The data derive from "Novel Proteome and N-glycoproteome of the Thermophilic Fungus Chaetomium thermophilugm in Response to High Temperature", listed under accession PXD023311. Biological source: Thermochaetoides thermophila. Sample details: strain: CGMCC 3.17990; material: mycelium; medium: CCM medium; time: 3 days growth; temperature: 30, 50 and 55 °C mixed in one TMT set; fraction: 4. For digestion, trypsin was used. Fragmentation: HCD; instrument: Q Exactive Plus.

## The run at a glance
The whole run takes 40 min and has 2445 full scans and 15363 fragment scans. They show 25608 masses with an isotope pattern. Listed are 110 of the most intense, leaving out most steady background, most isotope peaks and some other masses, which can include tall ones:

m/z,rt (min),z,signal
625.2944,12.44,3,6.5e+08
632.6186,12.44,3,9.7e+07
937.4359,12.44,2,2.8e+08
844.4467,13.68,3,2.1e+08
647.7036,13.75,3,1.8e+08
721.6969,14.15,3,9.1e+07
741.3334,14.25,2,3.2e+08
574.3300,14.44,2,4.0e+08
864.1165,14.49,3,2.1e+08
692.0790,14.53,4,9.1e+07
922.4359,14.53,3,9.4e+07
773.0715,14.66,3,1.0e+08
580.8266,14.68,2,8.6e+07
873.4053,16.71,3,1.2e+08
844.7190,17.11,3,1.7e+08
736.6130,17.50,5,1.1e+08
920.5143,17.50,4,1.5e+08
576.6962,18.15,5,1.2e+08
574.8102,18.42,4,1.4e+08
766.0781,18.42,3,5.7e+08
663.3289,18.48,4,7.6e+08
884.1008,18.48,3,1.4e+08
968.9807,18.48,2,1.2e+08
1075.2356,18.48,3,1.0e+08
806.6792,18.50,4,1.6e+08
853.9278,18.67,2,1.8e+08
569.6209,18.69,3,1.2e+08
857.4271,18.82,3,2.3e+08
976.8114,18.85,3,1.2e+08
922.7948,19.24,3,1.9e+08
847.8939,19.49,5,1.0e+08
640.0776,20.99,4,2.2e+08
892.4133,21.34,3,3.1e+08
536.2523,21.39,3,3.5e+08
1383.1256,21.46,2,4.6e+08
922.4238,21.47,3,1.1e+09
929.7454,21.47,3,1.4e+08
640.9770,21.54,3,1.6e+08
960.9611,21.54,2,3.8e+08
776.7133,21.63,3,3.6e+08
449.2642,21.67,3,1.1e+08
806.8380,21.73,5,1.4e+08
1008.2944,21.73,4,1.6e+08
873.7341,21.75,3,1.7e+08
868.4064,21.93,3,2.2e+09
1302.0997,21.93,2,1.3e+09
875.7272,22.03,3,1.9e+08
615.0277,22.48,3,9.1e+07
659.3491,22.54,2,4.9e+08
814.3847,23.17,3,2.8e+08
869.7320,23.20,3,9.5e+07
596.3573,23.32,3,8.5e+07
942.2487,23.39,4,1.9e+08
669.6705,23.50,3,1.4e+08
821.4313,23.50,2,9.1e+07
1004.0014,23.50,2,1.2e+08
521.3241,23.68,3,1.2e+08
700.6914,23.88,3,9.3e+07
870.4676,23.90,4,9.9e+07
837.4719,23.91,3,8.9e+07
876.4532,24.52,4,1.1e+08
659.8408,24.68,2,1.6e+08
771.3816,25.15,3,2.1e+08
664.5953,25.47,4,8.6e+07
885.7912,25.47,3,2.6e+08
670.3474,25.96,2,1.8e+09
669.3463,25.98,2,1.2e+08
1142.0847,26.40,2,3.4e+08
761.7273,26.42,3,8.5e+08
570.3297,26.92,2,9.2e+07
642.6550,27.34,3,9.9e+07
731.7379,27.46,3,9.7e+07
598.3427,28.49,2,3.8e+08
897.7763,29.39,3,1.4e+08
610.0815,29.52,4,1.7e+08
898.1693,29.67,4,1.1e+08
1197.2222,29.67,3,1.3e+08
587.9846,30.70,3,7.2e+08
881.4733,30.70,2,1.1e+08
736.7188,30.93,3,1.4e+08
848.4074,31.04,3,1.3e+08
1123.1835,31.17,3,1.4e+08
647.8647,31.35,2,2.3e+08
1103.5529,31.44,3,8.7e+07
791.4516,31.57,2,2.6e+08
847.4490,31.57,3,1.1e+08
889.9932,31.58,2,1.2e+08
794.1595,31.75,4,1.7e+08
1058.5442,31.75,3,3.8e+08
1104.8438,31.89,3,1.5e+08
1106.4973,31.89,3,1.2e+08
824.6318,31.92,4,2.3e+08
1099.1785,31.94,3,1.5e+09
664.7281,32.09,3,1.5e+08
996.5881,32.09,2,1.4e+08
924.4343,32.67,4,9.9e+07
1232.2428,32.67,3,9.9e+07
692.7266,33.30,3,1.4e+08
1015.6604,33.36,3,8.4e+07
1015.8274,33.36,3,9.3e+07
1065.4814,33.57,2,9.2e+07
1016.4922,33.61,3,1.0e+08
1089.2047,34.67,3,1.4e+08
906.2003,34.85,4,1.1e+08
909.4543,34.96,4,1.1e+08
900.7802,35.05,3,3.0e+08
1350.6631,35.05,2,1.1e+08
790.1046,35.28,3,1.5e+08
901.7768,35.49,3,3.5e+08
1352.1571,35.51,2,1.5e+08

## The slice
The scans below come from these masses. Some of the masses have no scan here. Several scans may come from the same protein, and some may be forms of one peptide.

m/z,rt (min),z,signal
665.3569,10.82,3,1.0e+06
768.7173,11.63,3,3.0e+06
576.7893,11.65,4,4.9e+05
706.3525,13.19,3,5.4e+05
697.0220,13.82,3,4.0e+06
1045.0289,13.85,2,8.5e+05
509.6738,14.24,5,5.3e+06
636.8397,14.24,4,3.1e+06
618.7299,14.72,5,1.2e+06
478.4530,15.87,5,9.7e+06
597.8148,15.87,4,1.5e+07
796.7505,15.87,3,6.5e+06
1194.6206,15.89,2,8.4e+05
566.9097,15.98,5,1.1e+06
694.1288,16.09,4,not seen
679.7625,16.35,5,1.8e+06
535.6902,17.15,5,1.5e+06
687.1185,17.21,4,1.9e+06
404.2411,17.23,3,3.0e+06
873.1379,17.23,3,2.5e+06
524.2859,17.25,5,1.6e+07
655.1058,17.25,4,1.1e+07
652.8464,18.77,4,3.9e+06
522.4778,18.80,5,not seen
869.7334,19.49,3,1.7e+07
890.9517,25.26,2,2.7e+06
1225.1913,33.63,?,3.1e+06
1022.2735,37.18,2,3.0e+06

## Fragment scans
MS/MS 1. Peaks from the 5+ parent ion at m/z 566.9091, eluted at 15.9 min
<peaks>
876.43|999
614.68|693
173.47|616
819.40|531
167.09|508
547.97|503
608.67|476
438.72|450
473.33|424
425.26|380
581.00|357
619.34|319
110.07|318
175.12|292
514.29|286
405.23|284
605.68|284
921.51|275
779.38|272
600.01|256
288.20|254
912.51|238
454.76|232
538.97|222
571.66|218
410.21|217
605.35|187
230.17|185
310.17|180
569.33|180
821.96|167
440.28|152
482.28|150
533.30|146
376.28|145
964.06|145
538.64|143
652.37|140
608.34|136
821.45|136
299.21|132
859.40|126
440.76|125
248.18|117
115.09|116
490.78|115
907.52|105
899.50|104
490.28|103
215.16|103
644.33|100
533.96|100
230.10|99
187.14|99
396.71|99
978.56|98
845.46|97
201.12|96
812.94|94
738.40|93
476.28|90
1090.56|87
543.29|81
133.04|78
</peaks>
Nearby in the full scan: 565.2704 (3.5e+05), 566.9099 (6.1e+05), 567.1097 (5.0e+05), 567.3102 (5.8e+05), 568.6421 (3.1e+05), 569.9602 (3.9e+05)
Top hit: (+229.16)-RAPAPGEAPRPPNTVTIPC(+57.02)H(+57.02)HIR (confidence 45%); else (+229.16)-RAPAPGEAPRPPNTVTIPC(+57.02)HH(+57.02)IR (confidence 30%)
Assigned peaks for the leading candidate:
imm(H) 110.07
imm(C(cam)) 133.04
y1 175.12
int TV 201.12
tag ion 230.17
y2 288.20
y4++ 310.17
int PPNT 410.21
y3 425.26
y6++ 438.72
b2-NH3 440.28
b7++ 454.76
b8++ 490.28
b8++ 13C 490.78
b13+++ 514.29
b14+++ 547.97
b15+++ 581.00
b10-NH3++ 608.34
b16+++ 614.68
y4 619.34
b17+++ 652.37
y5 779.38
b14-NH3++ 812.94
b14++ 821.45
b14++ 13C 821.96
y6-NH3 859.40
y6 876.43
b16-H2O++ 912.51
b16++ 921.51
y8 1090.56

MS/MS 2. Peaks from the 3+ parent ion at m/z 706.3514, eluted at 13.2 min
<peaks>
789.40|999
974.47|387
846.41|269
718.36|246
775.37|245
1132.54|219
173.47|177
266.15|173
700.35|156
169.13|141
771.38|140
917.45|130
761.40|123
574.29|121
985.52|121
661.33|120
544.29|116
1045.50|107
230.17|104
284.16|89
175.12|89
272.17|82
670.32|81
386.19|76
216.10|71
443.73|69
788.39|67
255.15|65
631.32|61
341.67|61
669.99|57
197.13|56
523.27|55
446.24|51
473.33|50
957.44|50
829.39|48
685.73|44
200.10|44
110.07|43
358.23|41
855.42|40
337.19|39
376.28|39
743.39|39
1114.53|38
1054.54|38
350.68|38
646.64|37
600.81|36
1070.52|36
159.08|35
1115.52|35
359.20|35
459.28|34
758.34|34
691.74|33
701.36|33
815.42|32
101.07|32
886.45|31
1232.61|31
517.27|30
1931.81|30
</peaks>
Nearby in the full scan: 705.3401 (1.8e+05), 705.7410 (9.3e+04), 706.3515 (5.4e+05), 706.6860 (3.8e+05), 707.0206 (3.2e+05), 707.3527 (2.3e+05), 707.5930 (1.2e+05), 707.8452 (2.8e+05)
Top hit: (+229.16)-QADSSAPVSAGAANSGASSPR (confidence 99%)
Assigned peaks:
imm(Q) 101.07
int SA 159.08
int PV-CO 169.13
y1 175.12
int PV 197.13
int AGA 200.10
int SAG 216.10
tag ion 230.17
y2-NH3 255.15
int PVS-H2O 266.15
y2 272.17
int PVS 284.16
b1 358.23
y3 359.20
y4 446.24
y5 517.27
b3 544.29
y6 574.29
b4 631.32
y7 661.33
y16++ 700.35
b5 718.36
y8-NH3 758.34
a6 761.40
b6-H2O 771.38
y8 775.37
b6 789.40
y9-NH3 829.39
y9 846.41
b7 886.45
y10 917.45
y11-NH3 957.44
y11 974.47
b8 985.52
y12 1045.50
b9-H2O 1054.54
y13-H2O 1114.53
y13-NH3 1115.52
y13 1132.54

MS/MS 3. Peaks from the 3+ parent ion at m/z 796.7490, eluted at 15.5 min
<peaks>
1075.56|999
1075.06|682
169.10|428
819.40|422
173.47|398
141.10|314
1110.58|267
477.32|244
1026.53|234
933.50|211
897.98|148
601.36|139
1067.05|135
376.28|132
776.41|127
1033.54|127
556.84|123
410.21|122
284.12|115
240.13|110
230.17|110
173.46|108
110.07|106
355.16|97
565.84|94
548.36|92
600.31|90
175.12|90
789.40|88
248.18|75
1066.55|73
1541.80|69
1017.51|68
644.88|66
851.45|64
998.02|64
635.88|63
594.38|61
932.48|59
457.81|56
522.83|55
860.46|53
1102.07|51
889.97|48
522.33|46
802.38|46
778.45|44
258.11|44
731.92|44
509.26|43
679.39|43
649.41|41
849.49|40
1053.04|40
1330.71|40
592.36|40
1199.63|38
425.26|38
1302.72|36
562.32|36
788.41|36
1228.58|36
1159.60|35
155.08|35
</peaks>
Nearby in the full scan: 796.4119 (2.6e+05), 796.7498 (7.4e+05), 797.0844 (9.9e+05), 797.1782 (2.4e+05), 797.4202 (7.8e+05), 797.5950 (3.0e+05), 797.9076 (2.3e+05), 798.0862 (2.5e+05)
Top hit: APAPGEAPRPPNTVTIPC(+57.02)HHIR (confidence 99%)
Assigned peaks:
imm(H) 110.07
a2 141.10
int PG 155.08
b2 169.10
y1 175.12
b3 240.13
int GEA 258.11
int PGE 284.12
int APGE 355.16
y6++ 410.21
y3 425.26
y4 562.32
b16-H2O++ 776.41
y6-NH3 802.38
y6 819.40
y15++ 897.98
y7 932.48
y16++ 933.50
y17++ 998.02
y18-H2O++ 1017.51
y18++ 1026.53
y8 1033.54
y19-NH3++ 1066.55
y19-NH3++ 13C 1067.05
y19++ 1075.06
y19++ 13C 1075.56
y20-NH3++ 1102.07
y20++ 1110.58
y13 1541.80

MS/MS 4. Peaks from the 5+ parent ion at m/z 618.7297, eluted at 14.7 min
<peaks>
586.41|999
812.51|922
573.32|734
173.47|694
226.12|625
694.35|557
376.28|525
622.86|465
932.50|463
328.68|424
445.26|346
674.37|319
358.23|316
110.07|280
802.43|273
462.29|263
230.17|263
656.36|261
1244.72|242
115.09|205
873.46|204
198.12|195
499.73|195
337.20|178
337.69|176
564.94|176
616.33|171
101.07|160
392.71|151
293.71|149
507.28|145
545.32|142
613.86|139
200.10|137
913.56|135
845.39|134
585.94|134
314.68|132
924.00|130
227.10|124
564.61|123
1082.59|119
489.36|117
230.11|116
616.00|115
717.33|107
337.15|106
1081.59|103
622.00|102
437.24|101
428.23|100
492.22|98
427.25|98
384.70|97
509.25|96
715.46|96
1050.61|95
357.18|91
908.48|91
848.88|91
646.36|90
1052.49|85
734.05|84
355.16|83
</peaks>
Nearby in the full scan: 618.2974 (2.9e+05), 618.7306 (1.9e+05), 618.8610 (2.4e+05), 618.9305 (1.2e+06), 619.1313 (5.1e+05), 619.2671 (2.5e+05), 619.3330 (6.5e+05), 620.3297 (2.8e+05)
Top hit: (+229.16)-QSQTQAQPQPQEHQPPHTPEPIK(+229.16) (confidence 99%)
Assigned peaks:
imm(Q) 101.07
imm(H) 110.07
int QP-CO 198.12
int QA 200.10
int QP 226.12
int PE 227.10
int QT 230.11
tag ion 230.17
y3++ 293.71
int PQE-H2O 337.15
int PQE 355.16
b1 358.23
y1 376.28
b2-H2O 427.25
b2 445.26
y2 489.36
int PQEH 492.22
a3 545.32
b3 573.32
y3 586.41
y9-H2O++ 613.86
y14+++ 622.00
y9++ 622.86
b4-H2O 656.36
b4 674.37
y4 715.46
int PQPQEH 717.33
b5 802.43
y5 812.51
b6 873.46
y6 913.56
y14++ 932.50
y7 1050.61
y9 1244.72

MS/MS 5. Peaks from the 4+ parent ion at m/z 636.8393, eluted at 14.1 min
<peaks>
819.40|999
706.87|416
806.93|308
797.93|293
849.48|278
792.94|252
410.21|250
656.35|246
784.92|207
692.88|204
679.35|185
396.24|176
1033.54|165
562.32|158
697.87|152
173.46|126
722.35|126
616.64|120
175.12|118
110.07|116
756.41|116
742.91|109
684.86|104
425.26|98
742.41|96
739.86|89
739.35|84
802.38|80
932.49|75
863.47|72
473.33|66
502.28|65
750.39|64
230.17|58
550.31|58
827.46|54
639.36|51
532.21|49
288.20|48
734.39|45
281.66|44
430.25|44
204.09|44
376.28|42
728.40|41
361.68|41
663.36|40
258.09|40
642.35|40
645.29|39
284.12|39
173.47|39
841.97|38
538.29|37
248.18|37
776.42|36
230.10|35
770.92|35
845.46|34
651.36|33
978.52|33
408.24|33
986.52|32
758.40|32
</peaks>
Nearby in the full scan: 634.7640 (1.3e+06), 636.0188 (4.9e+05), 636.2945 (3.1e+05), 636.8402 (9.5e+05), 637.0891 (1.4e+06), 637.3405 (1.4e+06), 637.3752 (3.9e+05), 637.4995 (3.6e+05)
Relative to scan 3, the neutral mass is about 156.10 Da heavier. The peaks in common include scan 3's y1, y3, y4, y6, y6++, y7 and y8. Moved by the same mass: that scan's b3 to 396.24 (b4 here).
Top hit: RAPAPGEAPRPPNTVTIPC(+57.02)HHIR (confidence 99%)
Assigned peaks:
imm(H) 110.07
y1 175.12
int PC(+57.02)-CO 230.10
int PC(+57.02) 258.09
y4++ 281.66
int PGE 284.12
y2 288.20
y5++ 361.68
b4 396.24
y3-NH3 408.24
y6++ 410.21
y3 425.26
b10++ 502.28
int PC(+57.02)HH 532.21
b16+++ 538.29
b6 550.31
y4 562.32
int PC(+57.02)HHI 645.29
a7 651.36
b13++ 656.35
int PRPPNT 663.36
b7 679.35
b14-H2O++ 697.87
b14++ 706.87
y5 722.35
b8 750.39
b15++ 756.41
b16-H2O++ 797.93
y6-NH3 802.38
b16++ 806.93
y6 819.40
b17++ 863.47
y7 932.49
b10-NH3 986.52
y8 1033.54

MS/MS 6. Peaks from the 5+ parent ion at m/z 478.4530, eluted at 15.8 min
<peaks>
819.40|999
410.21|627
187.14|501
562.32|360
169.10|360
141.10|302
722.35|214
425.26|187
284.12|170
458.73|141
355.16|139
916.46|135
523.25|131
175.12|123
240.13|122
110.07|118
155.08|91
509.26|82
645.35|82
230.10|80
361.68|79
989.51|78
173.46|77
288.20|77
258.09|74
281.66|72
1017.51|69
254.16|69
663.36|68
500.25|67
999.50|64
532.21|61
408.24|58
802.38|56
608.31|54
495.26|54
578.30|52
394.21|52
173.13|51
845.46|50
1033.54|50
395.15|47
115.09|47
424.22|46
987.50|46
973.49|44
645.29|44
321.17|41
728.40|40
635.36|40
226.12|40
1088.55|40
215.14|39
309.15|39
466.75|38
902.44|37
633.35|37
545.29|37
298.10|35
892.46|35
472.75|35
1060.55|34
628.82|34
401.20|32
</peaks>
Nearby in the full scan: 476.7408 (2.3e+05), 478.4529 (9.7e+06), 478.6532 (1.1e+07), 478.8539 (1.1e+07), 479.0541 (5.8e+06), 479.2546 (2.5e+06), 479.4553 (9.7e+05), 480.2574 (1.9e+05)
The same neutral mass as scan 3, at another charge and at about the same time. The peaks in common include scan 3's b2, b3, y1, y3, y4, y6, y6++ and y8.
Top hit: APAPGEAPRPPNTVTIPC(+57.02)HHIR (confidence 99%)
Assigned peaks:
imm(H) 110.07
a2 141.10
int PG 155.08
b2 169.10
y1 175.12
int TI-CO 187.14
int TI 215.14
int APG 226.12
int PC(+57.02)-CO 230.10
b3 240.13
int PR 254.16
int PC(+57.02) 258.09
y4++ 281.66
int PGE 284.12
y2 288.20
int C(+57.02)H 298.10
int PPN 309.15
int APGE 355.16
y5++ 361.68
b5 394.21
int PC(+57.02)H 395.15
y3-NH3 408.24
y6++ 410.21
b9++ 424.22
y3 425.26
y7++ 466.75
b10++ 472.75
a6 495.26
b6 523.25
int PC(+57.02)HH 532.21
y4-NH3 545.29
y4 562.32
b12++ 578.30
int PGEAPR 608.31
b13++ 628.82
int PC(+57.02)HHI 645.29
int PRPPNT 663.36
y5 722.35
y6-NH3 802.38
y6 819.40
b19-H2O++ 973.49
y17-NH3++ 989.51
y8 1033.54

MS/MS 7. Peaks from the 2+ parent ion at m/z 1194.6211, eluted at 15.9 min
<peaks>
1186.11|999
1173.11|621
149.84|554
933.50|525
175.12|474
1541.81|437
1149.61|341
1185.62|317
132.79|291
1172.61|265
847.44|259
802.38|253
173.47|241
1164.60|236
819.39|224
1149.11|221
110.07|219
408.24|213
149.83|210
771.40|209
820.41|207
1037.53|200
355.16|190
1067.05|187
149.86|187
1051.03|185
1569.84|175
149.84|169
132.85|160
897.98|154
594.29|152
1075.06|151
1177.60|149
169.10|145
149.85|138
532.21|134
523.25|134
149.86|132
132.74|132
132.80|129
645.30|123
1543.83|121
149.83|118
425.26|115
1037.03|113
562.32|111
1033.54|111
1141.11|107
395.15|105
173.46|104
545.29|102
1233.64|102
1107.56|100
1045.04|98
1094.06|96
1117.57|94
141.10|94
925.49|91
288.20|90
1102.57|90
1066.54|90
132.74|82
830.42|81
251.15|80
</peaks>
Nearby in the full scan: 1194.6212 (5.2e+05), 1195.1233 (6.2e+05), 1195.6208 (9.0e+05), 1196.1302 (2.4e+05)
The same neutral mass as scan 6, in a different charge state and at about the same time. The peaks in common include that scan's b2, b6, y1, y2, y3, y4 and y8.
Top hit: APAPGEAPRPPNTVTIPC(+57.02)HHIR (confidence 99%)
Assigned peaks:
imm(H) 110.07
a2 141.10
b2 169.10
y1 175.12
int HI 251.15
y2 288.20
int APGE 355.16
int PC(+57.02)H 395.15
y3-NH3 408.24
y3 425.26
b6 523.25
int PC(+57.02)HH 532.21
y4-NH3 545.29
y4 562.32
b7 594.29
int PC(+57.02)HHI 645.30
y13++ 771.40
y6-NH3 802.38
b9-NH3 830.42
b9 847.44
y15++ 897.98
y16++ 933.50
y8 1033.54
b20++ 1051.03
y19-NH3++ 1066.54
y19-NH3++ 13C 1067.05
y19++ 1075.06
b21++ 1107.56
prec-H2O++ 1185.62
prec-NH3++ 1186.11
y10 1233.64
y13 1541.81
b16 1569.84

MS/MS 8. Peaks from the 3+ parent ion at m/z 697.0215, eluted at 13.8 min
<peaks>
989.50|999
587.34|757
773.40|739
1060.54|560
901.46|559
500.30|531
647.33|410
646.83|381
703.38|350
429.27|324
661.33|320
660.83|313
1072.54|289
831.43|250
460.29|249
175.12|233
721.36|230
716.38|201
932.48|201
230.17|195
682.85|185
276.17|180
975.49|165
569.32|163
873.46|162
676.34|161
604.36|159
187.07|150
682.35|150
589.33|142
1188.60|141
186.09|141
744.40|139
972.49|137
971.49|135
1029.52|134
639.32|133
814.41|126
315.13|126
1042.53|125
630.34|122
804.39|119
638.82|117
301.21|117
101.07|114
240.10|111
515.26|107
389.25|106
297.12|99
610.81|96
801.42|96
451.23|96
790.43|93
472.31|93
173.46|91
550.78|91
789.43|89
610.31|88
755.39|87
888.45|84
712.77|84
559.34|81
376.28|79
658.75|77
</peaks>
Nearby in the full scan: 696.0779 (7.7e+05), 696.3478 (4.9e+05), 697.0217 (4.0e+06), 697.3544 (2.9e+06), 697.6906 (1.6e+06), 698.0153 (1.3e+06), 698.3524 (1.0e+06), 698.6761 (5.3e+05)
Top hit: (+229.16)-AQASEGQQAGTQNEALTR (confidence 99%)
Assigned peaks:
imm(Q) 101.07
y1 175.12
int GQ 186.09
int EG 187.07
tag ion 230.17
y2 276.17
int EGQ-H2O 297.12
b1 301.21
int EGQ 315.13
y3 389.25
b2 429.27
y4 460.29
a3 472.31
b3 500.30
a4 559.34
b4-H2O 569.32
b4 587.34
y5 589.33
y6 703.38
b5 716.38
b6-H2O 755.39
b6 773.40
y7-NH3 814.41
y7 831.43
a7 873.46
b7 901.46
y8 932.48
y9-H2O 971.49
y9-H2O 13C 972.49
y9 989.50
b8 1029.52
y10-H2O 1042.53
y10 1060.54
y11 1188.60

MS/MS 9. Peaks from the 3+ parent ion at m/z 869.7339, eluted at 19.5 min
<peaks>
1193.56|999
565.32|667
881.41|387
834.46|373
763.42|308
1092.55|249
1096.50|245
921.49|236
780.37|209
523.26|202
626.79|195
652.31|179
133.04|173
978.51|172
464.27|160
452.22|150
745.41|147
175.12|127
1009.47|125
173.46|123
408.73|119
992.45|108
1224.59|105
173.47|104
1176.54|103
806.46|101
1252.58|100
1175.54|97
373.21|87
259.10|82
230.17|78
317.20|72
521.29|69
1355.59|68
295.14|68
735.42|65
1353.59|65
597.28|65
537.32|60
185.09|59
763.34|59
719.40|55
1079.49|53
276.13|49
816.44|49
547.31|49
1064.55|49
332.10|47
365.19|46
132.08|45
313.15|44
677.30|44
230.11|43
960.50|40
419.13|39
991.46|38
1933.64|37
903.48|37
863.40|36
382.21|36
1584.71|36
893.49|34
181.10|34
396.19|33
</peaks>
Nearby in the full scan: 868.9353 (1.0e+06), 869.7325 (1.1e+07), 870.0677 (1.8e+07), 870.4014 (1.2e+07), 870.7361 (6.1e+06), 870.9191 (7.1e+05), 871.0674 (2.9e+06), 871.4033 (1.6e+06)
Top hit: unidentified

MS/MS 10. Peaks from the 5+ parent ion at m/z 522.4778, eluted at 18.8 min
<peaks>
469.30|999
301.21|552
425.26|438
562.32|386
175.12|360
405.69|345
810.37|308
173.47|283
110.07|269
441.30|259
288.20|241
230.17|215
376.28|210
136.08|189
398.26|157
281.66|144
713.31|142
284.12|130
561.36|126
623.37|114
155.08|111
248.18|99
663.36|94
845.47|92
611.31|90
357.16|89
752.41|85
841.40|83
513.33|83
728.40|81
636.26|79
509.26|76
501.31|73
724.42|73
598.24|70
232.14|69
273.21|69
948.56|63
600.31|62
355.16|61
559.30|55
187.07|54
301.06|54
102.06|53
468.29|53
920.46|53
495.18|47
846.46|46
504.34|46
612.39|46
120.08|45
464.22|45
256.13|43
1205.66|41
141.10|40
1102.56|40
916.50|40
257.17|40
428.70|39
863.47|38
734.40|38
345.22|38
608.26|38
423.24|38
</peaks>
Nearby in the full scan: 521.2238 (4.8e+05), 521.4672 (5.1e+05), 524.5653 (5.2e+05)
Against scan 6, this peptide measures about 220.12 Da heavier. Shared peaks include scan 6's y1, y2, y3, y4 and y4++.
Top hit: (+229.16)-APAPGEAPRPPNTVTIPC(+47.98)HHIR (confidence 90%)
Assigned peaks:
imm(E) 102.06
imm(H) 110.07
int PG 155.08
y1 175.12
int GE 187.07
tag ion 230.17
a1 273.21
y4++ 281.66
int PGE 284.12
y2 288.20
b1 301.21
int APGE 355.16
y5++ 357.16
b2 398.26
y6++ 405.69
y3 425.26
a3 441.30
b3 469.30
y4 562.32
b5 623.37
int PC(+47.98)HHI 636.26
int PRPPNT 663.36
y5 713.31
a6 724.42
b6-H2O 734.40
b6 752.41
y6 810.37

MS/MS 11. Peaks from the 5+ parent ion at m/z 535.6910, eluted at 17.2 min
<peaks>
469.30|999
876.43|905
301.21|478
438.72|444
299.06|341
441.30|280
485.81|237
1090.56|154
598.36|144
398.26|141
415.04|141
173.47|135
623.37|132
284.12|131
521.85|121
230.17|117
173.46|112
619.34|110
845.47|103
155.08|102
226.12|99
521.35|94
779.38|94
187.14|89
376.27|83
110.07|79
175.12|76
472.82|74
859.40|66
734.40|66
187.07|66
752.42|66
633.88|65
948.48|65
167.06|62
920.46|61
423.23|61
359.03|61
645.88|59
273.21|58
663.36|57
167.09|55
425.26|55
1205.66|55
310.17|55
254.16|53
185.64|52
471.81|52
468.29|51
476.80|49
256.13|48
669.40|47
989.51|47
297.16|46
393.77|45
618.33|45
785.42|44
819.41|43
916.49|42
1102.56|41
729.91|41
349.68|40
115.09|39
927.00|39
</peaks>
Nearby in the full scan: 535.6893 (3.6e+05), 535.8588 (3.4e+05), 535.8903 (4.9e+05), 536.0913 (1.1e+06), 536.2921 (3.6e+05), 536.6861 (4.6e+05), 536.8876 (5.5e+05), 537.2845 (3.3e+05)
Relative to scan 10, the neutral mass is about 66.07 Da heavier. Recurring here: that scan's b1, b2, b3, b5, b6, y1 and y3. Moved by the same mass, divided by the ion's charge: that scan's y5 to 779.38, y6 to 876.43, y6++ to 438.72.
Top hit: (+229.16)-APAPGEAPRPPNTVTIPC(+57.02)H(+57.02)HIR (confidence 70%)
Assigned peaks:
imm(H) 110.07
int PG 155.08
y1 175.12
int GE 187.07
int APG 226.12
tag ion 230.17
int PR 254.16
a1 273.21
int PGE 284.12
b1 301.21
y4++ 310.17
b2 398.26
y3 425.26
y6++ 438.72
a3 441.30
b3 469.30
y4 619.34
b5 623.37
int PRPPNT 663.36
b6-H2O 734.40
b6 752.42
y5 779.38
y6-NH3 859.40
y6 876.43
y7 989.51
y8 1090.56

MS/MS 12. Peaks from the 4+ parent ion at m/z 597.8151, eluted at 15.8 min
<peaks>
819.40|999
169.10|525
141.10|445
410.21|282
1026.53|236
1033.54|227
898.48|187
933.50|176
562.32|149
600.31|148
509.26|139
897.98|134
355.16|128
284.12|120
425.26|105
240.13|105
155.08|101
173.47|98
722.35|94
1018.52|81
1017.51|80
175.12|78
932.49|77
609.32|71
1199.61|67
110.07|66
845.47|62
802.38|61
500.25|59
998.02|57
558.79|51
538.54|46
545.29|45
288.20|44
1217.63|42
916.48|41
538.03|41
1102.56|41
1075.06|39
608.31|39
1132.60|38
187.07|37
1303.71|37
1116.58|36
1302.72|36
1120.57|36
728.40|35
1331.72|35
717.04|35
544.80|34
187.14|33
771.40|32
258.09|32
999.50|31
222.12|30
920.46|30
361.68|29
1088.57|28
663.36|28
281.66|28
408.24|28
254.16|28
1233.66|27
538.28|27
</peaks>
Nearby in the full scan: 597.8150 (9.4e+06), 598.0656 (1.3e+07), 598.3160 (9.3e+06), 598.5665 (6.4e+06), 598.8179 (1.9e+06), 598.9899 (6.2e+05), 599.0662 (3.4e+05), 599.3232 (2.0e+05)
Same neutral mass as scan 6, in a different charge state and at about the same time. The peaks in common include that scan's y3, y4, y4++, y5, y5++, y6, y6++ and y8.
Top hit: APAPGEAPRPPNTVTIPC(+57.02)HHIR (confidence 99%)
Assigned peaks:
imm(H) 110.07
a2 141.10
int PG 155.08
b2 169.10
y1 175.12
int GE 187.07
b3-H2O 222.12
b3 240.13
int PR 254.16
int PC(+57.02) 258.09
y4++ 281.66
int PGE 284.12
y2 288.20
int APGE 355.16
y5++ 361.68
y3-NH3 408.24
y6++ 410.21
y3 425.26
y19++++ 538.03
y19++++ 13C 538.28
y19++++ 13C2 538.54
y4-NH3 545.29
y4 562.32
int PGEAPR 608.31
int PRPPNT 663.36
y19+++ 717.04
y5 722.35
y13++ 771.40
y6-NH3 802.38
y6 819.40
y15++ 897.98
y15++ 13C 898.48
y7 932.49
y16++ 933.50
y17++ 998.02
y18++ 1026.53
y8 1033.54
y19++ 1075.06
y9 1132.60
y10 1233.66

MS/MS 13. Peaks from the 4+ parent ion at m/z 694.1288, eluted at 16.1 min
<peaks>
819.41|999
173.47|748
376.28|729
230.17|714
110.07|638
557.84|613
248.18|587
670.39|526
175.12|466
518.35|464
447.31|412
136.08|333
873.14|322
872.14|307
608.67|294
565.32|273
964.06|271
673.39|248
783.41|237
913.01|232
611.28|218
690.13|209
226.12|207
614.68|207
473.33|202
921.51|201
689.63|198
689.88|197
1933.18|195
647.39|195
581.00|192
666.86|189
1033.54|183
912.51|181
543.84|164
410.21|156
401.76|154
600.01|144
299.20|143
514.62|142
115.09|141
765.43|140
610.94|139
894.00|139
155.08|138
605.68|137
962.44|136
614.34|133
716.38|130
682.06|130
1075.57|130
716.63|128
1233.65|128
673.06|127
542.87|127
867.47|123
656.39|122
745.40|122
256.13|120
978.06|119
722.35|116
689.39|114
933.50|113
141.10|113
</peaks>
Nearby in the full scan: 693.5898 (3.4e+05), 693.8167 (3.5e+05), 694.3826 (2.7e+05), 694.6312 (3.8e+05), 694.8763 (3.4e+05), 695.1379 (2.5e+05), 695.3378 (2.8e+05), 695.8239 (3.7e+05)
Against scan 5, the neutral mass is about 229.16 Da heavier. Shared peaks include that scan's y1, y5, y6, y6++ and y8. Shifted by that mass, divided by the ion's charge: that scan's b16++ to 921.51, b16+++ to 614.68, b17++ to 978.06.
Top hit: (+229.16)-RAPAPGEAPRPPNTVTIPC(+57.02)HHIR (confidence 90%)
Assigned peaks:
imm(H) 110.07
y1 175.12
int APG 226.12
tag ion 230.17
y6++ 410.21
b15+++ 581.00
b16+++ 614.68
prec-H2O++++ 689.63
prec-NH3++++ 689.88
prec-NH3++++ 13C 690.13
y5 722.35
y6 819.41
b16-H2O++ 912.51
b16-NH3++ 913.01
b16++ 921.51
y16++ 933.50
b17++ 978.06
y8 1033.54
y10 1233.65

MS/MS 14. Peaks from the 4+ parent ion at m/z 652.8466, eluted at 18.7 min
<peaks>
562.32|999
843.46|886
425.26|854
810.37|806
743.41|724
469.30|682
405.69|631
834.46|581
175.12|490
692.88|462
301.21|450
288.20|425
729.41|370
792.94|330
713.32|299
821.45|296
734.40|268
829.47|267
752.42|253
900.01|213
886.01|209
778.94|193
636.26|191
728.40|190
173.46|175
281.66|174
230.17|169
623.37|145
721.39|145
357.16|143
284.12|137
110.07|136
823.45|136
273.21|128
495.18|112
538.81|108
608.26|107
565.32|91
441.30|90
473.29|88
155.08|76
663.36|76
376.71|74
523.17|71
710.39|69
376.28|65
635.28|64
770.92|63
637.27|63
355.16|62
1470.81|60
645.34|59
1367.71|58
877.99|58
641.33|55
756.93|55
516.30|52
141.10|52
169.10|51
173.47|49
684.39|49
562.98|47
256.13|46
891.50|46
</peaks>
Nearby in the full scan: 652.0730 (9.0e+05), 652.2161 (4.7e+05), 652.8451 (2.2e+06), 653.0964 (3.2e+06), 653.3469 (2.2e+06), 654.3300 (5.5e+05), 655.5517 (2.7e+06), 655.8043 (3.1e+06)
Same neutral mass as scan 10, in a different charge state and at about the same time. Shared peaks include that scan's y2, y3, y4, y4++, y5, y5++, y6 and y6++.
Top hit: (+229.16)-APAPGEAPRPPNTVTIPC(+47.98)HHIR (confidence 90%)
Assigned peaks:
imm(H) 110.07
int PA-CO 141.10
int PG 155.08
int PA 169.10
y1 175.12
tag ion 230.17
a1 273.21
y4++ 281.66
int PGE 284.12
y2 288.20
b1 301.21
int APGE 355.16
y5++ 357.16
y6++ 405.69
y3 425.26
a3 441.30
b3 469.30
int PC(+47.98)HH 523.17
b9++ 538.81
y4 562.32
b5 623.37
int PC(+47.98)HHI 636.26
int PRPPNT 663.36
b12++ 692.88
y5 713.32
b6-H2O 734.40
b13++ 743.41
b6 752.42
b14++ 792.94
y6 810.37
b7 823.45
b15-H2O++ 834.46
b15++ 843.46
b16-NH3++ 891.50
b16++ 900.01

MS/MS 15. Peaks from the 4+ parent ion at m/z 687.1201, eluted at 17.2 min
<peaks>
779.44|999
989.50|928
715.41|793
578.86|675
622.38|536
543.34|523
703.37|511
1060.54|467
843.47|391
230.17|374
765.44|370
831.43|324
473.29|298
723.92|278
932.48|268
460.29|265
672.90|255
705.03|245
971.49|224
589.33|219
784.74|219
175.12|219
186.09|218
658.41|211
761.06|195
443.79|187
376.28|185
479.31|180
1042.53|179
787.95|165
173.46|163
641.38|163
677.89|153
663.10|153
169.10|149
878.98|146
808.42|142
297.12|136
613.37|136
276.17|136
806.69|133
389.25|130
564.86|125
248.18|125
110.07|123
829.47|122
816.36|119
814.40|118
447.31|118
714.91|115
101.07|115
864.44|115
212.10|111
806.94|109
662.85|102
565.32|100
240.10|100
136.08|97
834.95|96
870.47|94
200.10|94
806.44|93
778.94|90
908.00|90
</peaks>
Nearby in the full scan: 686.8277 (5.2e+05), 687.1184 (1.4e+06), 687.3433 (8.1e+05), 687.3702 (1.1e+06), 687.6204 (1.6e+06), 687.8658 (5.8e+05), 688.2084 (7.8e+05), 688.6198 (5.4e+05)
Compared with scan 8, the neutral mass is about 656.41 Da heavier. Shared peaks include that scan's y3, y4, y5, y6, y7, y8, y9 and y10.
Top hit: (+229.16)-E(+57.02)LK(+229.16)AQASEGQQAGTQNEALTR (confidence 75%)
Assigned peaks:
imm(Q) 101.07
y1 175.12
int GQ 186.09
int AQ 200.10
tag ion 230.17
y2 276.17
y3 389.25
b3++ 443.79
y4 460.29
b4++ 479.31
b5++ 543.34
b6++ 578.86
y5 589.33
b7-H2O++ 613.37
b7++ 622.38
b8-H2O++ 677.89
y6 703.37
b9++ 715.41
b10++ 779.44
y7-NH3 814.40
y7 831.43
b11-NH3++ 834.95
b11++ 843.47
b12-NH3++ 870.47
b12++ 878.98
y8 932.48
y9-H2O 971.49
y9 989.50
y10-H2O 1042.53
y10 1060.54

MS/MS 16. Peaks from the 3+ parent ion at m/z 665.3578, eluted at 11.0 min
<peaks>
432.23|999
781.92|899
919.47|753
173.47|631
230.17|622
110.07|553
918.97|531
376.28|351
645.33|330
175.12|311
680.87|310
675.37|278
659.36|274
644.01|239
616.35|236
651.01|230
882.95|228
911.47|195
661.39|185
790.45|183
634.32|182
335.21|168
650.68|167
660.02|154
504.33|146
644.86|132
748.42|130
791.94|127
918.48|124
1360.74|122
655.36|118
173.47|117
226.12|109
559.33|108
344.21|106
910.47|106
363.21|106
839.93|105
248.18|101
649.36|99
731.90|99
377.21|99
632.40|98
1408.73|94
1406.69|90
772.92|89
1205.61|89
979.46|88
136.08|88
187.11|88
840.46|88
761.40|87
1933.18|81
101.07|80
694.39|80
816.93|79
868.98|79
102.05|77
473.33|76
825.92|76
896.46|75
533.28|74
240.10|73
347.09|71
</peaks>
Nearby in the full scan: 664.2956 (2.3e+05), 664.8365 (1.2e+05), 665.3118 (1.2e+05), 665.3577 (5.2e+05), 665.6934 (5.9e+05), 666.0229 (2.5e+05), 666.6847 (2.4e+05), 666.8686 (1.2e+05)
Top hit: (+229.16)-SN(+0.98)TTPSSSK(+229.16)PAGGSTR (confidence 50%)
Assigned peaks:
y1 175.12
int PAG 226.12
tag ion 230.17
b2 432.23
b3 533.28
b4 634.32
y7 645.33
prec-H2O+++ 659.36
b9++ 675.37
y12++ 680.87
y14-H2O++ 772.92
y14++ 781.92
b15++ 910.47
y12 1360.74

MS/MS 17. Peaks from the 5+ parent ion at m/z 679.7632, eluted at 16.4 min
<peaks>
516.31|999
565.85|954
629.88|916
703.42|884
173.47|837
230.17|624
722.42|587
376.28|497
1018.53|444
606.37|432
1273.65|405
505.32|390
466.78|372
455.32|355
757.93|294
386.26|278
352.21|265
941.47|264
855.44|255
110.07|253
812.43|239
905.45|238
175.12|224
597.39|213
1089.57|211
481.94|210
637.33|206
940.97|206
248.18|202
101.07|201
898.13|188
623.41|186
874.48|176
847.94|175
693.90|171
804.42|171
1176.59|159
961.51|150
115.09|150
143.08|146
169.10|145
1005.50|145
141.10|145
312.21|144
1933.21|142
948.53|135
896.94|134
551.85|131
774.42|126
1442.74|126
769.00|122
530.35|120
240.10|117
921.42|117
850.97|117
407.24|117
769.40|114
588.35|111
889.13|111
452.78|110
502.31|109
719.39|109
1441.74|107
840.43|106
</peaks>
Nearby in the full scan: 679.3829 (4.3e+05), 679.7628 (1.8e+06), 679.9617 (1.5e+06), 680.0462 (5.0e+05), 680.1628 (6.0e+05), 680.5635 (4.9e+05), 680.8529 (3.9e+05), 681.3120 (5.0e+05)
Top hit: (+229.16)-SEK(+229.16)EVVQQGAADSAARPHDEQPTEK(+229.16) (confidence 99%)
Assigned peaks:
imm(Q) 101.07
imm(H) 110.07
int AA-CO 115.09
int AA 143.08
tag ion 230.17
y4++ 352.21
y1 376.28
y5-H2O++ 407.24
b4++ 466.78
y2 505.32
b5++ 516.31
b6++ 565.85
y3-H2O 588.35
y3 606.37
b7++ 629.88
b8++ 693.90
y4 703.42
b9++ 722.42
b10++ 757.93
y12++ 804.42
b19+++ 812.43
y13++ 847.94
b12++ 850.97
b20+++ 855.44
y14-NH3++ 896.94
b21+++ 898.13
y14++ 905.45
y15++ 940.97
y15++ 13C 941.47
b20-H2O++ 1273.65

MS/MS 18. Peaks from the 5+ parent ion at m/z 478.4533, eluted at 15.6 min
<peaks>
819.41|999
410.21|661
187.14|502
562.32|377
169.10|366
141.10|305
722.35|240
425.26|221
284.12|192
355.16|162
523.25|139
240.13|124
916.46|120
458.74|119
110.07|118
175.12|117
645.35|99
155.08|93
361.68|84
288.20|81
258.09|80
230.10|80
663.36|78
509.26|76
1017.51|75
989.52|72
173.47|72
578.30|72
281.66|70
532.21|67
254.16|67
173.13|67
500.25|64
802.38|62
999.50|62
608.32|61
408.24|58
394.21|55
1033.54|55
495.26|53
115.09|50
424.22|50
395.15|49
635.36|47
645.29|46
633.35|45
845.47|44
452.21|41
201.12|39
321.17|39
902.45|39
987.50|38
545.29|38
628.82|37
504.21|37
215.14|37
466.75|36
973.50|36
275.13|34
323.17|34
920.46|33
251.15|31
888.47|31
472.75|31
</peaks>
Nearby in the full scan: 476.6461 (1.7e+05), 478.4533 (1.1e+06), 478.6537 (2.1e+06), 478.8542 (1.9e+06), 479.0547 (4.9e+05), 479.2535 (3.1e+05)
Same neutral mass as scan 12, at another charge and at about the same time. Shared peaks include scan 12's y3, y4, y4++, y5, y5++, y6, y6++ and y8.
Top hit: APAPGEAPRPPNTVTIPC(+57.02)HHIR (confidence 99%)
Assigned peaks:
imm(H) 110.07
a2 141.10
int PG 155.08
b2 169.10
int TV-CO 173.13
y1 175.12
int TI-CO 187.14
int TV 201.12
int TI 215.14
int PC(+57.02)-CO 230.10
b3 240.13
int HI 251.15
int PR 254.16
int PC(+57.02) 258.09
int HH 275.13
y4++ 281.66
int PGE 284.12
y2 288.20
int PAPG 323.17
int APGE 355.16
y5++ 361.68
b5 394.21
int PC(+57.02)H 395.15
y3-NH3 408.24
y6++ 410.21
b9++ 424.22
y3 425.26
int PAPGE 452.21
y7++ 466.75
b10++ 472.75
a6 495.26
b6 523.25
int PC(+57.02)HH 532.21
y4-NH3 545.29
y4 562.32
b12++ 578.30
int PGEAPR 608.32
b13++ 628.82
int PC(+57.02)HHI 645.29
int PRPPNT 663.36
y5 722.35
y6-NH3 802.38
y6 819.41
b19-H2O++ 973.50
y8 1033.54

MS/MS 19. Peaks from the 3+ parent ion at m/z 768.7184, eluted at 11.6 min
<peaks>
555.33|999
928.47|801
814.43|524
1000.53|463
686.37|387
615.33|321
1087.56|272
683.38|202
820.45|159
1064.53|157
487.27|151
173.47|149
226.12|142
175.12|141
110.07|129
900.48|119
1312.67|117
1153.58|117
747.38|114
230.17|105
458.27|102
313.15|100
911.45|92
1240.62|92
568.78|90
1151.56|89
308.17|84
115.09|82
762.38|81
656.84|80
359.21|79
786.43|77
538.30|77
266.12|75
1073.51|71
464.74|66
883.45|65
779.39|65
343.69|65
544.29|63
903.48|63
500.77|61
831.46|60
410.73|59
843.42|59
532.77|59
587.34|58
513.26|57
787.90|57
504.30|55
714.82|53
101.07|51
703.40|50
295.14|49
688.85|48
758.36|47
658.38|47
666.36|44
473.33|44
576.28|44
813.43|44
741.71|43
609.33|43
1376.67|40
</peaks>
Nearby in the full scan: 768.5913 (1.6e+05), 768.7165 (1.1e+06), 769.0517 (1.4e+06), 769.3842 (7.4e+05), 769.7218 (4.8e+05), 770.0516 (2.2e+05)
Top hit: (+229.16)-EQQAQNPQSPM(+15.99)HQPPSVR (confidence 99%)
Assigned peaks:
imm(Q) 101.07
imm(H) 110.07
y1 175.12
int PQ 226.12
tag ion 230.17
int HQ 266.12
int PQS-H2O 295.14
int PQS 313.15
b1 359.21
y7++ 410.73
y4 458.27
b2 487.27
y9-CH4SO++ 500.77
y9++ 532.77
y5-NH3 538.30
y10-CH4SO++ 544.29
y5 555.33
y10++ 576.28
a3 587.34
b3 615.33
y12-CH4SO++ 656.84
a4 658.38
y6-NH3 666.36
y6 683.38
b4 686.37
y12++ 688.85
prec-CH4SO+++ 747.38
a5 786.43
b5 814.43
y7 820.45
a6 900.48
y8-CH4SO 903.48
b6-NH3 911.45
b6 928.47
y9-CH4SO 1000.53
y9 1064.53
y10-CH4SO 1087.56
y10 1151.56
b8 1153.58
b9 1240.62
y12-CH4SO 1312.67
y12 1376.67

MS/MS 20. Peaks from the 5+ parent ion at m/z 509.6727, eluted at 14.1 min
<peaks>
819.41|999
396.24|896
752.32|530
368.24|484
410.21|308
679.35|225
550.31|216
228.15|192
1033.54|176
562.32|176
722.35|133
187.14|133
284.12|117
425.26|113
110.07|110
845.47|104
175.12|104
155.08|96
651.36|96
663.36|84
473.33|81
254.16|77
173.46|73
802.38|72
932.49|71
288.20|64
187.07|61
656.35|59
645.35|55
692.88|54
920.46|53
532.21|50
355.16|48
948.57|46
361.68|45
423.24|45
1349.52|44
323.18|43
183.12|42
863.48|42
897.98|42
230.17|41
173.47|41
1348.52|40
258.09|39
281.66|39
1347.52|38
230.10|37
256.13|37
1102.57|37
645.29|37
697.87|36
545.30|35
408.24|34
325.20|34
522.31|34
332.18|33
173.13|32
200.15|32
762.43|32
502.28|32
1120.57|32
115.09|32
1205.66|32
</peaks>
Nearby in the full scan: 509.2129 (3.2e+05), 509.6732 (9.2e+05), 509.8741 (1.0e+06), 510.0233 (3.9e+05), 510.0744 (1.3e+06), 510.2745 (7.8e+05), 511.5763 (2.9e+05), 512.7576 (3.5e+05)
Same neutral mass as scan 5, at another charge and at about the same time. Recurring here: that scan's y4, y4++, y5, y5++, y6, y6++, y7 and y8.
Top hit: RAPAPGEAPRPPNTVTIPC(+57.02)HHIR (confidence 99%)
Assigned peaks:
imm(H) 110.07
int PG 155.08
y1 175.12
int GE 187.07
a2 200.15
b2 228.15
int PC(+57.02)-CO 230.10
int PR 254.16
int PC(+57.02) 258.09
y4++ 281.66
int PGE 284.12
y2 288.20
b3 325.20
int APGE 355.16
y5++ 361.68
a4 368.24
b4 396.24
y3-NH3 408.24
y6++ 410.21
y3 425.26
b10++ 502.28
a6 522.31
int PC(+57.02)HH 532.21
y4-NH3 545.30
b6 550.31
y4 562.32
int PC(+57.02)HHI 645.29
a7 651.36
b13++ 656.35
int PRPPNT 663.36
b7 679.35
b14-H2O++ 697.87
y5 722.35
y6-NH3 802.38
y6 819.41
b17++ 863.48
y15++ 897.98
y7 932.49
y8 1033.54

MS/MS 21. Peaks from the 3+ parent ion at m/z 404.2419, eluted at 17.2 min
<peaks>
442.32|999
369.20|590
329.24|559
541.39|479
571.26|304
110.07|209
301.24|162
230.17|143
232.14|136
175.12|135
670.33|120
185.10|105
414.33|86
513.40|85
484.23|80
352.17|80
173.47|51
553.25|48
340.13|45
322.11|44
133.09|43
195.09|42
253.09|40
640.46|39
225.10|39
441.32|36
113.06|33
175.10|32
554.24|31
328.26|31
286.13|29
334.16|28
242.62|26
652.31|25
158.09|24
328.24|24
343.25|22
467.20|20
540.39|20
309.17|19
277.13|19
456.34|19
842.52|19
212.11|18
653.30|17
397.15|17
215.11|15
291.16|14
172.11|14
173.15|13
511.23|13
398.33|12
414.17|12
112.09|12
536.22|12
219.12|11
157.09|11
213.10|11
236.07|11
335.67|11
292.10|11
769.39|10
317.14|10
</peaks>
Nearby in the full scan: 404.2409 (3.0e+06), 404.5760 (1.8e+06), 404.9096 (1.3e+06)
Top hit: (+229.16)-VLVVSDHGR (confidence 99%)
Assigned peaks:
imm(H) 110.07
imm(R-NH3) 112.09
y1-NH3 158.09
y1 175.12
y3++ 185.10
int HG 195.09
y2-NH3 215.11
int DH-CO 225.10
tag ion 230.17
y2 232.14
y4++ 242.62
int DH 253.09
y5-H2O++ 277.13
y5++ 286.13
a1 301.24
int SDH-H2O 322.11
b1 329.24
y6++ 335.67
int SDH 340.13
y3-NH3 352.17
y3 369.20
int SDHG 397.15
a2 414.33
b2 442.32
y4-NH3 467.20
y4 484.23
a3 513.40
b3 541.39
y5-H2O 553.25
y5-NH3 554.24
y5 571.26
b4 640.46
y6-H2O 652.31
y6-NH3 653.30
y6 670.33
y7 769.39
b6 842.52

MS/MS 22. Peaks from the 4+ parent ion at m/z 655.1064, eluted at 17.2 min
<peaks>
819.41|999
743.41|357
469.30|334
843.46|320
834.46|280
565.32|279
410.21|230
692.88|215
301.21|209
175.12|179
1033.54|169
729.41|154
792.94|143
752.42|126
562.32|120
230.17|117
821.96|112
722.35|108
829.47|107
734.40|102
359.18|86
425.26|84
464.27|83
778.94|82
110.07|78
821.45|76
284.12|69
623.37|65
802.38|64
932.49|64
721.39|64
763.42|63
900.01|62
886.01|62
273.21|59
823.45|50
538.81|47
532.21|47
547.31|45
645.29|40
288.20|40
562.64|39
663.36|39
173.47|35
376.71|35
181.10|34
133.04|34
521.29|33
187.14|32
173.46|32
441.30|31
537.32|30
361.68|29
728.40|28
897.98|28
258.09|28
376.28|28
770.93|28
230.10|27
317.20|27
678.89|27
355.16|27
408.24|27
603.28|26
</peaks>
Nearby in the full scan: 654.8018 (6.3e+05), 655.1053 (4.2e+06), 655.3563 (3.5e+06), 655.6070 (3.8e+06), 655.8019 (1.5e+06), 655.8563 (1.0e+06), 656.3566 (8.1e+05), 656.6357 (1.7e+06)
Compared with scan 12, the neutral mass is about 229.17 Da heavier. The peaks in common include scan 12's y4, y5, y5++, y6, y6++, y7, y8 and y15++. Shifted by that mass: that scan's b3 to 469.30.
Top hit: (+229.16)-APAPGEAPRPPNTVTIPC(+57.02)HHIR (confidence 99%)
Assigned peaks:
imm(H) 110.07
imm(C(cam)) 133.04
y1 175.12
int PC(+57.02)-CO 230.10
tag ion 230.17
int PC(+57.02) 258.09
a1 273.21
int PGE 284.12
y2 288.20
b1 301.21
int APGE 355.16
y5++ 361.68
y3-NH3 408.24
y6++ 410.21
y3 425.26
a3 441.30
b3 469.30
int PC(+57.02)HH 532.21
b9++ 538.81
y4 562.32
b5 623.37
int PC(+57.02)HHI 645.29
int PRPPNT 663.36
b12++ 692.88
y5 722.35
b6-H2O 734.40
b13++ 743.41
b6 752.42
b14++ 792.94
y6-NH3 802.38
y6 819.41
b7 823.45
b15-H2O++ 834.46
b15++ 843.46
y15++ 897.98
b16++ 900.01
y7 932.49
y8 1033.54

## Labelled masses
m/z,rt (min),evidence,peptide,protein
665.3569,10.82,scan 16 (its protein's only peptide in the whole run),(+229.16)-SN(+0.98)TTPSSSK(+229.16)PAGGSTR (only a guess),"tRNA pseudouridine synthase 1 (G0S3J9), if the peptide is right (rests on one peptide)"
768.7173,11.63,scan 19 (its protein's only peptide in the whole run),(+229.16)-EQQAQNPQSPM(+15.99)HQPPSVR,non-specific serine/threonine protein kinase (G0SA62) (rests on one peptide)
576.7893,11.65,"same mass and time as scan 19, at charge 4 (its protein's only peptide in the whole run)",(+229.16)-EQQAQNPQSPM(+15.99)HQPPSVR,non-specific serine/threonine protein kinase (G0SA62) (rests on one peptide)
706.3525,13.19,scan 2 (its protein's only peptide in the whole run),(+229.16)-QADSSAPVSAGAANSGASSPR,DUF7357 domain-containing protein (G0SAE4) (rests on one peptide)
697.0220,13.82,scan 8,(+229.16)-AQASEGQQAGTQNEALTR,Putative tropomyosin protein (G0S7E8)
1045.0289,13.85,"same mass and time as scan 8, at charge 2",(+229.16)-AQASEGQQAGTQNEALTR,Putative tropomyosin protein (G0S7E8)
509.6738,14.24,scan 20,RAPAPGEAPRPPNTVTIPC(+57.02)HHIR,Putative woronin body protein (G0S1L2)
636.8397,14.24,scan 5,RAPAPGEAPRPPNTVTIPC(+57.02)HHIR,Putative woronin body protein (G0S1L2)
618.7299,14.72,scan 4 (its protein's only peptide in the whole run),(+229.16)-QSQTQAQPQPQEHQPPHTPEPIK(+229.16),Kinase (G0RYL5) (rests on one peptide)
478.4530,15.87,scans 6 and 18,APAPGEAPRPPNTVTIPC(+57.02)HHIR,Putative woronin body protein (G0S1L2)
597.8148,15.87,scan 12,APAPGEAPRPPNTVTIPC(+57.02)HHIR,Putative woronin body protein (G0S1L2)
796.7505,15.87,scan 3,APAPGEAPRPPNTVTIPC(+57.02)HHIR,Putative woronin body protein (G0S1L2)
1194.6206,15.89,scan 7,APAPGEAPRPPNTVTIPC(+57.02)HHIR,Putative woronin body protein (G0S1L2)
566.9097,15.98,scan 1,(+229.16)-RAPAPGEAPRPPNTVTIPC(+57.02)H(+57.02)HIR (only a guess),"Putative woronin body protein (G0S1L2), if the peptide is right"
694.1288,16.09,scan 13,(+229.16)-RAPAPGEAPRPPNTVTIPC(+57.02)HHIR,Putative woronin body protein (G0S1L2)
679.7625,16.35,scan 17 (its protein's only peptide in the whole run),(+229.16)-SEK(+229.16)EVVQQGAADSAARPHDEQPTEK(+229.16),Oligopeptide transporter protein (G0SI59) (rests on one peptide)
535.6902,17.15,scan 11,(+229.16)-APAPGEAPRPPNTVTIPC(+57.02)H(+57.02)HIR (uncertain),"Putative woronin body protein (G0S1L2), if the peptide is right"
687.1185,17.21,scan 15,(+229.16)-E(+57.02)LK(+229.16)AQASEGQQAGTQNEALTR (uncertain),"Putative tropomyosin protein (G0S7E8), if the peptide is right"
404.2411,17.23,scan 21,(+229.16)-VLVVSDHGR,Putative woronin body protein (G0S1L2)
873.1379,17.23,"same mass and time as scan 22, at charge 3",(+229.16)-APAPGEAPRPPNTVTIPC(+57.02)HHIR,Putative woronin body protein (G0S1L2)
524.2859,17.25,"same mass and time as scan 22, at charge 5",(+229.16)-APAPGEAPRPPNTVTIPC(+57.02)HHIR,Putative woronin body protein (G0S1L2)
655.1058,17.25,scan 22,(+229.16)-APAPGEAPRPPNTVTIPC(+57.02)HHIR,Putative woronin body protein (G0S1L2)
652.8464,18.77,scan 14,(+229.16)-APAPGEAPRPPNTVTIPC(+47.98)HHIR,Putative woronin body protein (G0S1L2)
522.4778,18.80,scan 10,(+229.16)-APAPGEAPRPPNTVTIPC(+47.98)HHIR,Putative woronin body protein (G0S1L2)
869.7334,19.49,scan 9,unknown,-
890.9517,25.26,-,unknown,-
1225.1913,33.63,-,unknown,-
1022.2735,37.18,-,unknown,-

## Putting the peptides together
- Scans 3, 5, 6, 7, 10, 12, 13, 14, 18, 20, 21 and 22: 3 peptides of Putative woronin body protein (CTHT_0014000, G0S1L2, Chaetomium thermophilum). These scans cover residues 369-391 and 505-513 of its 527 residues. Scans 1 and 11 may belong here too.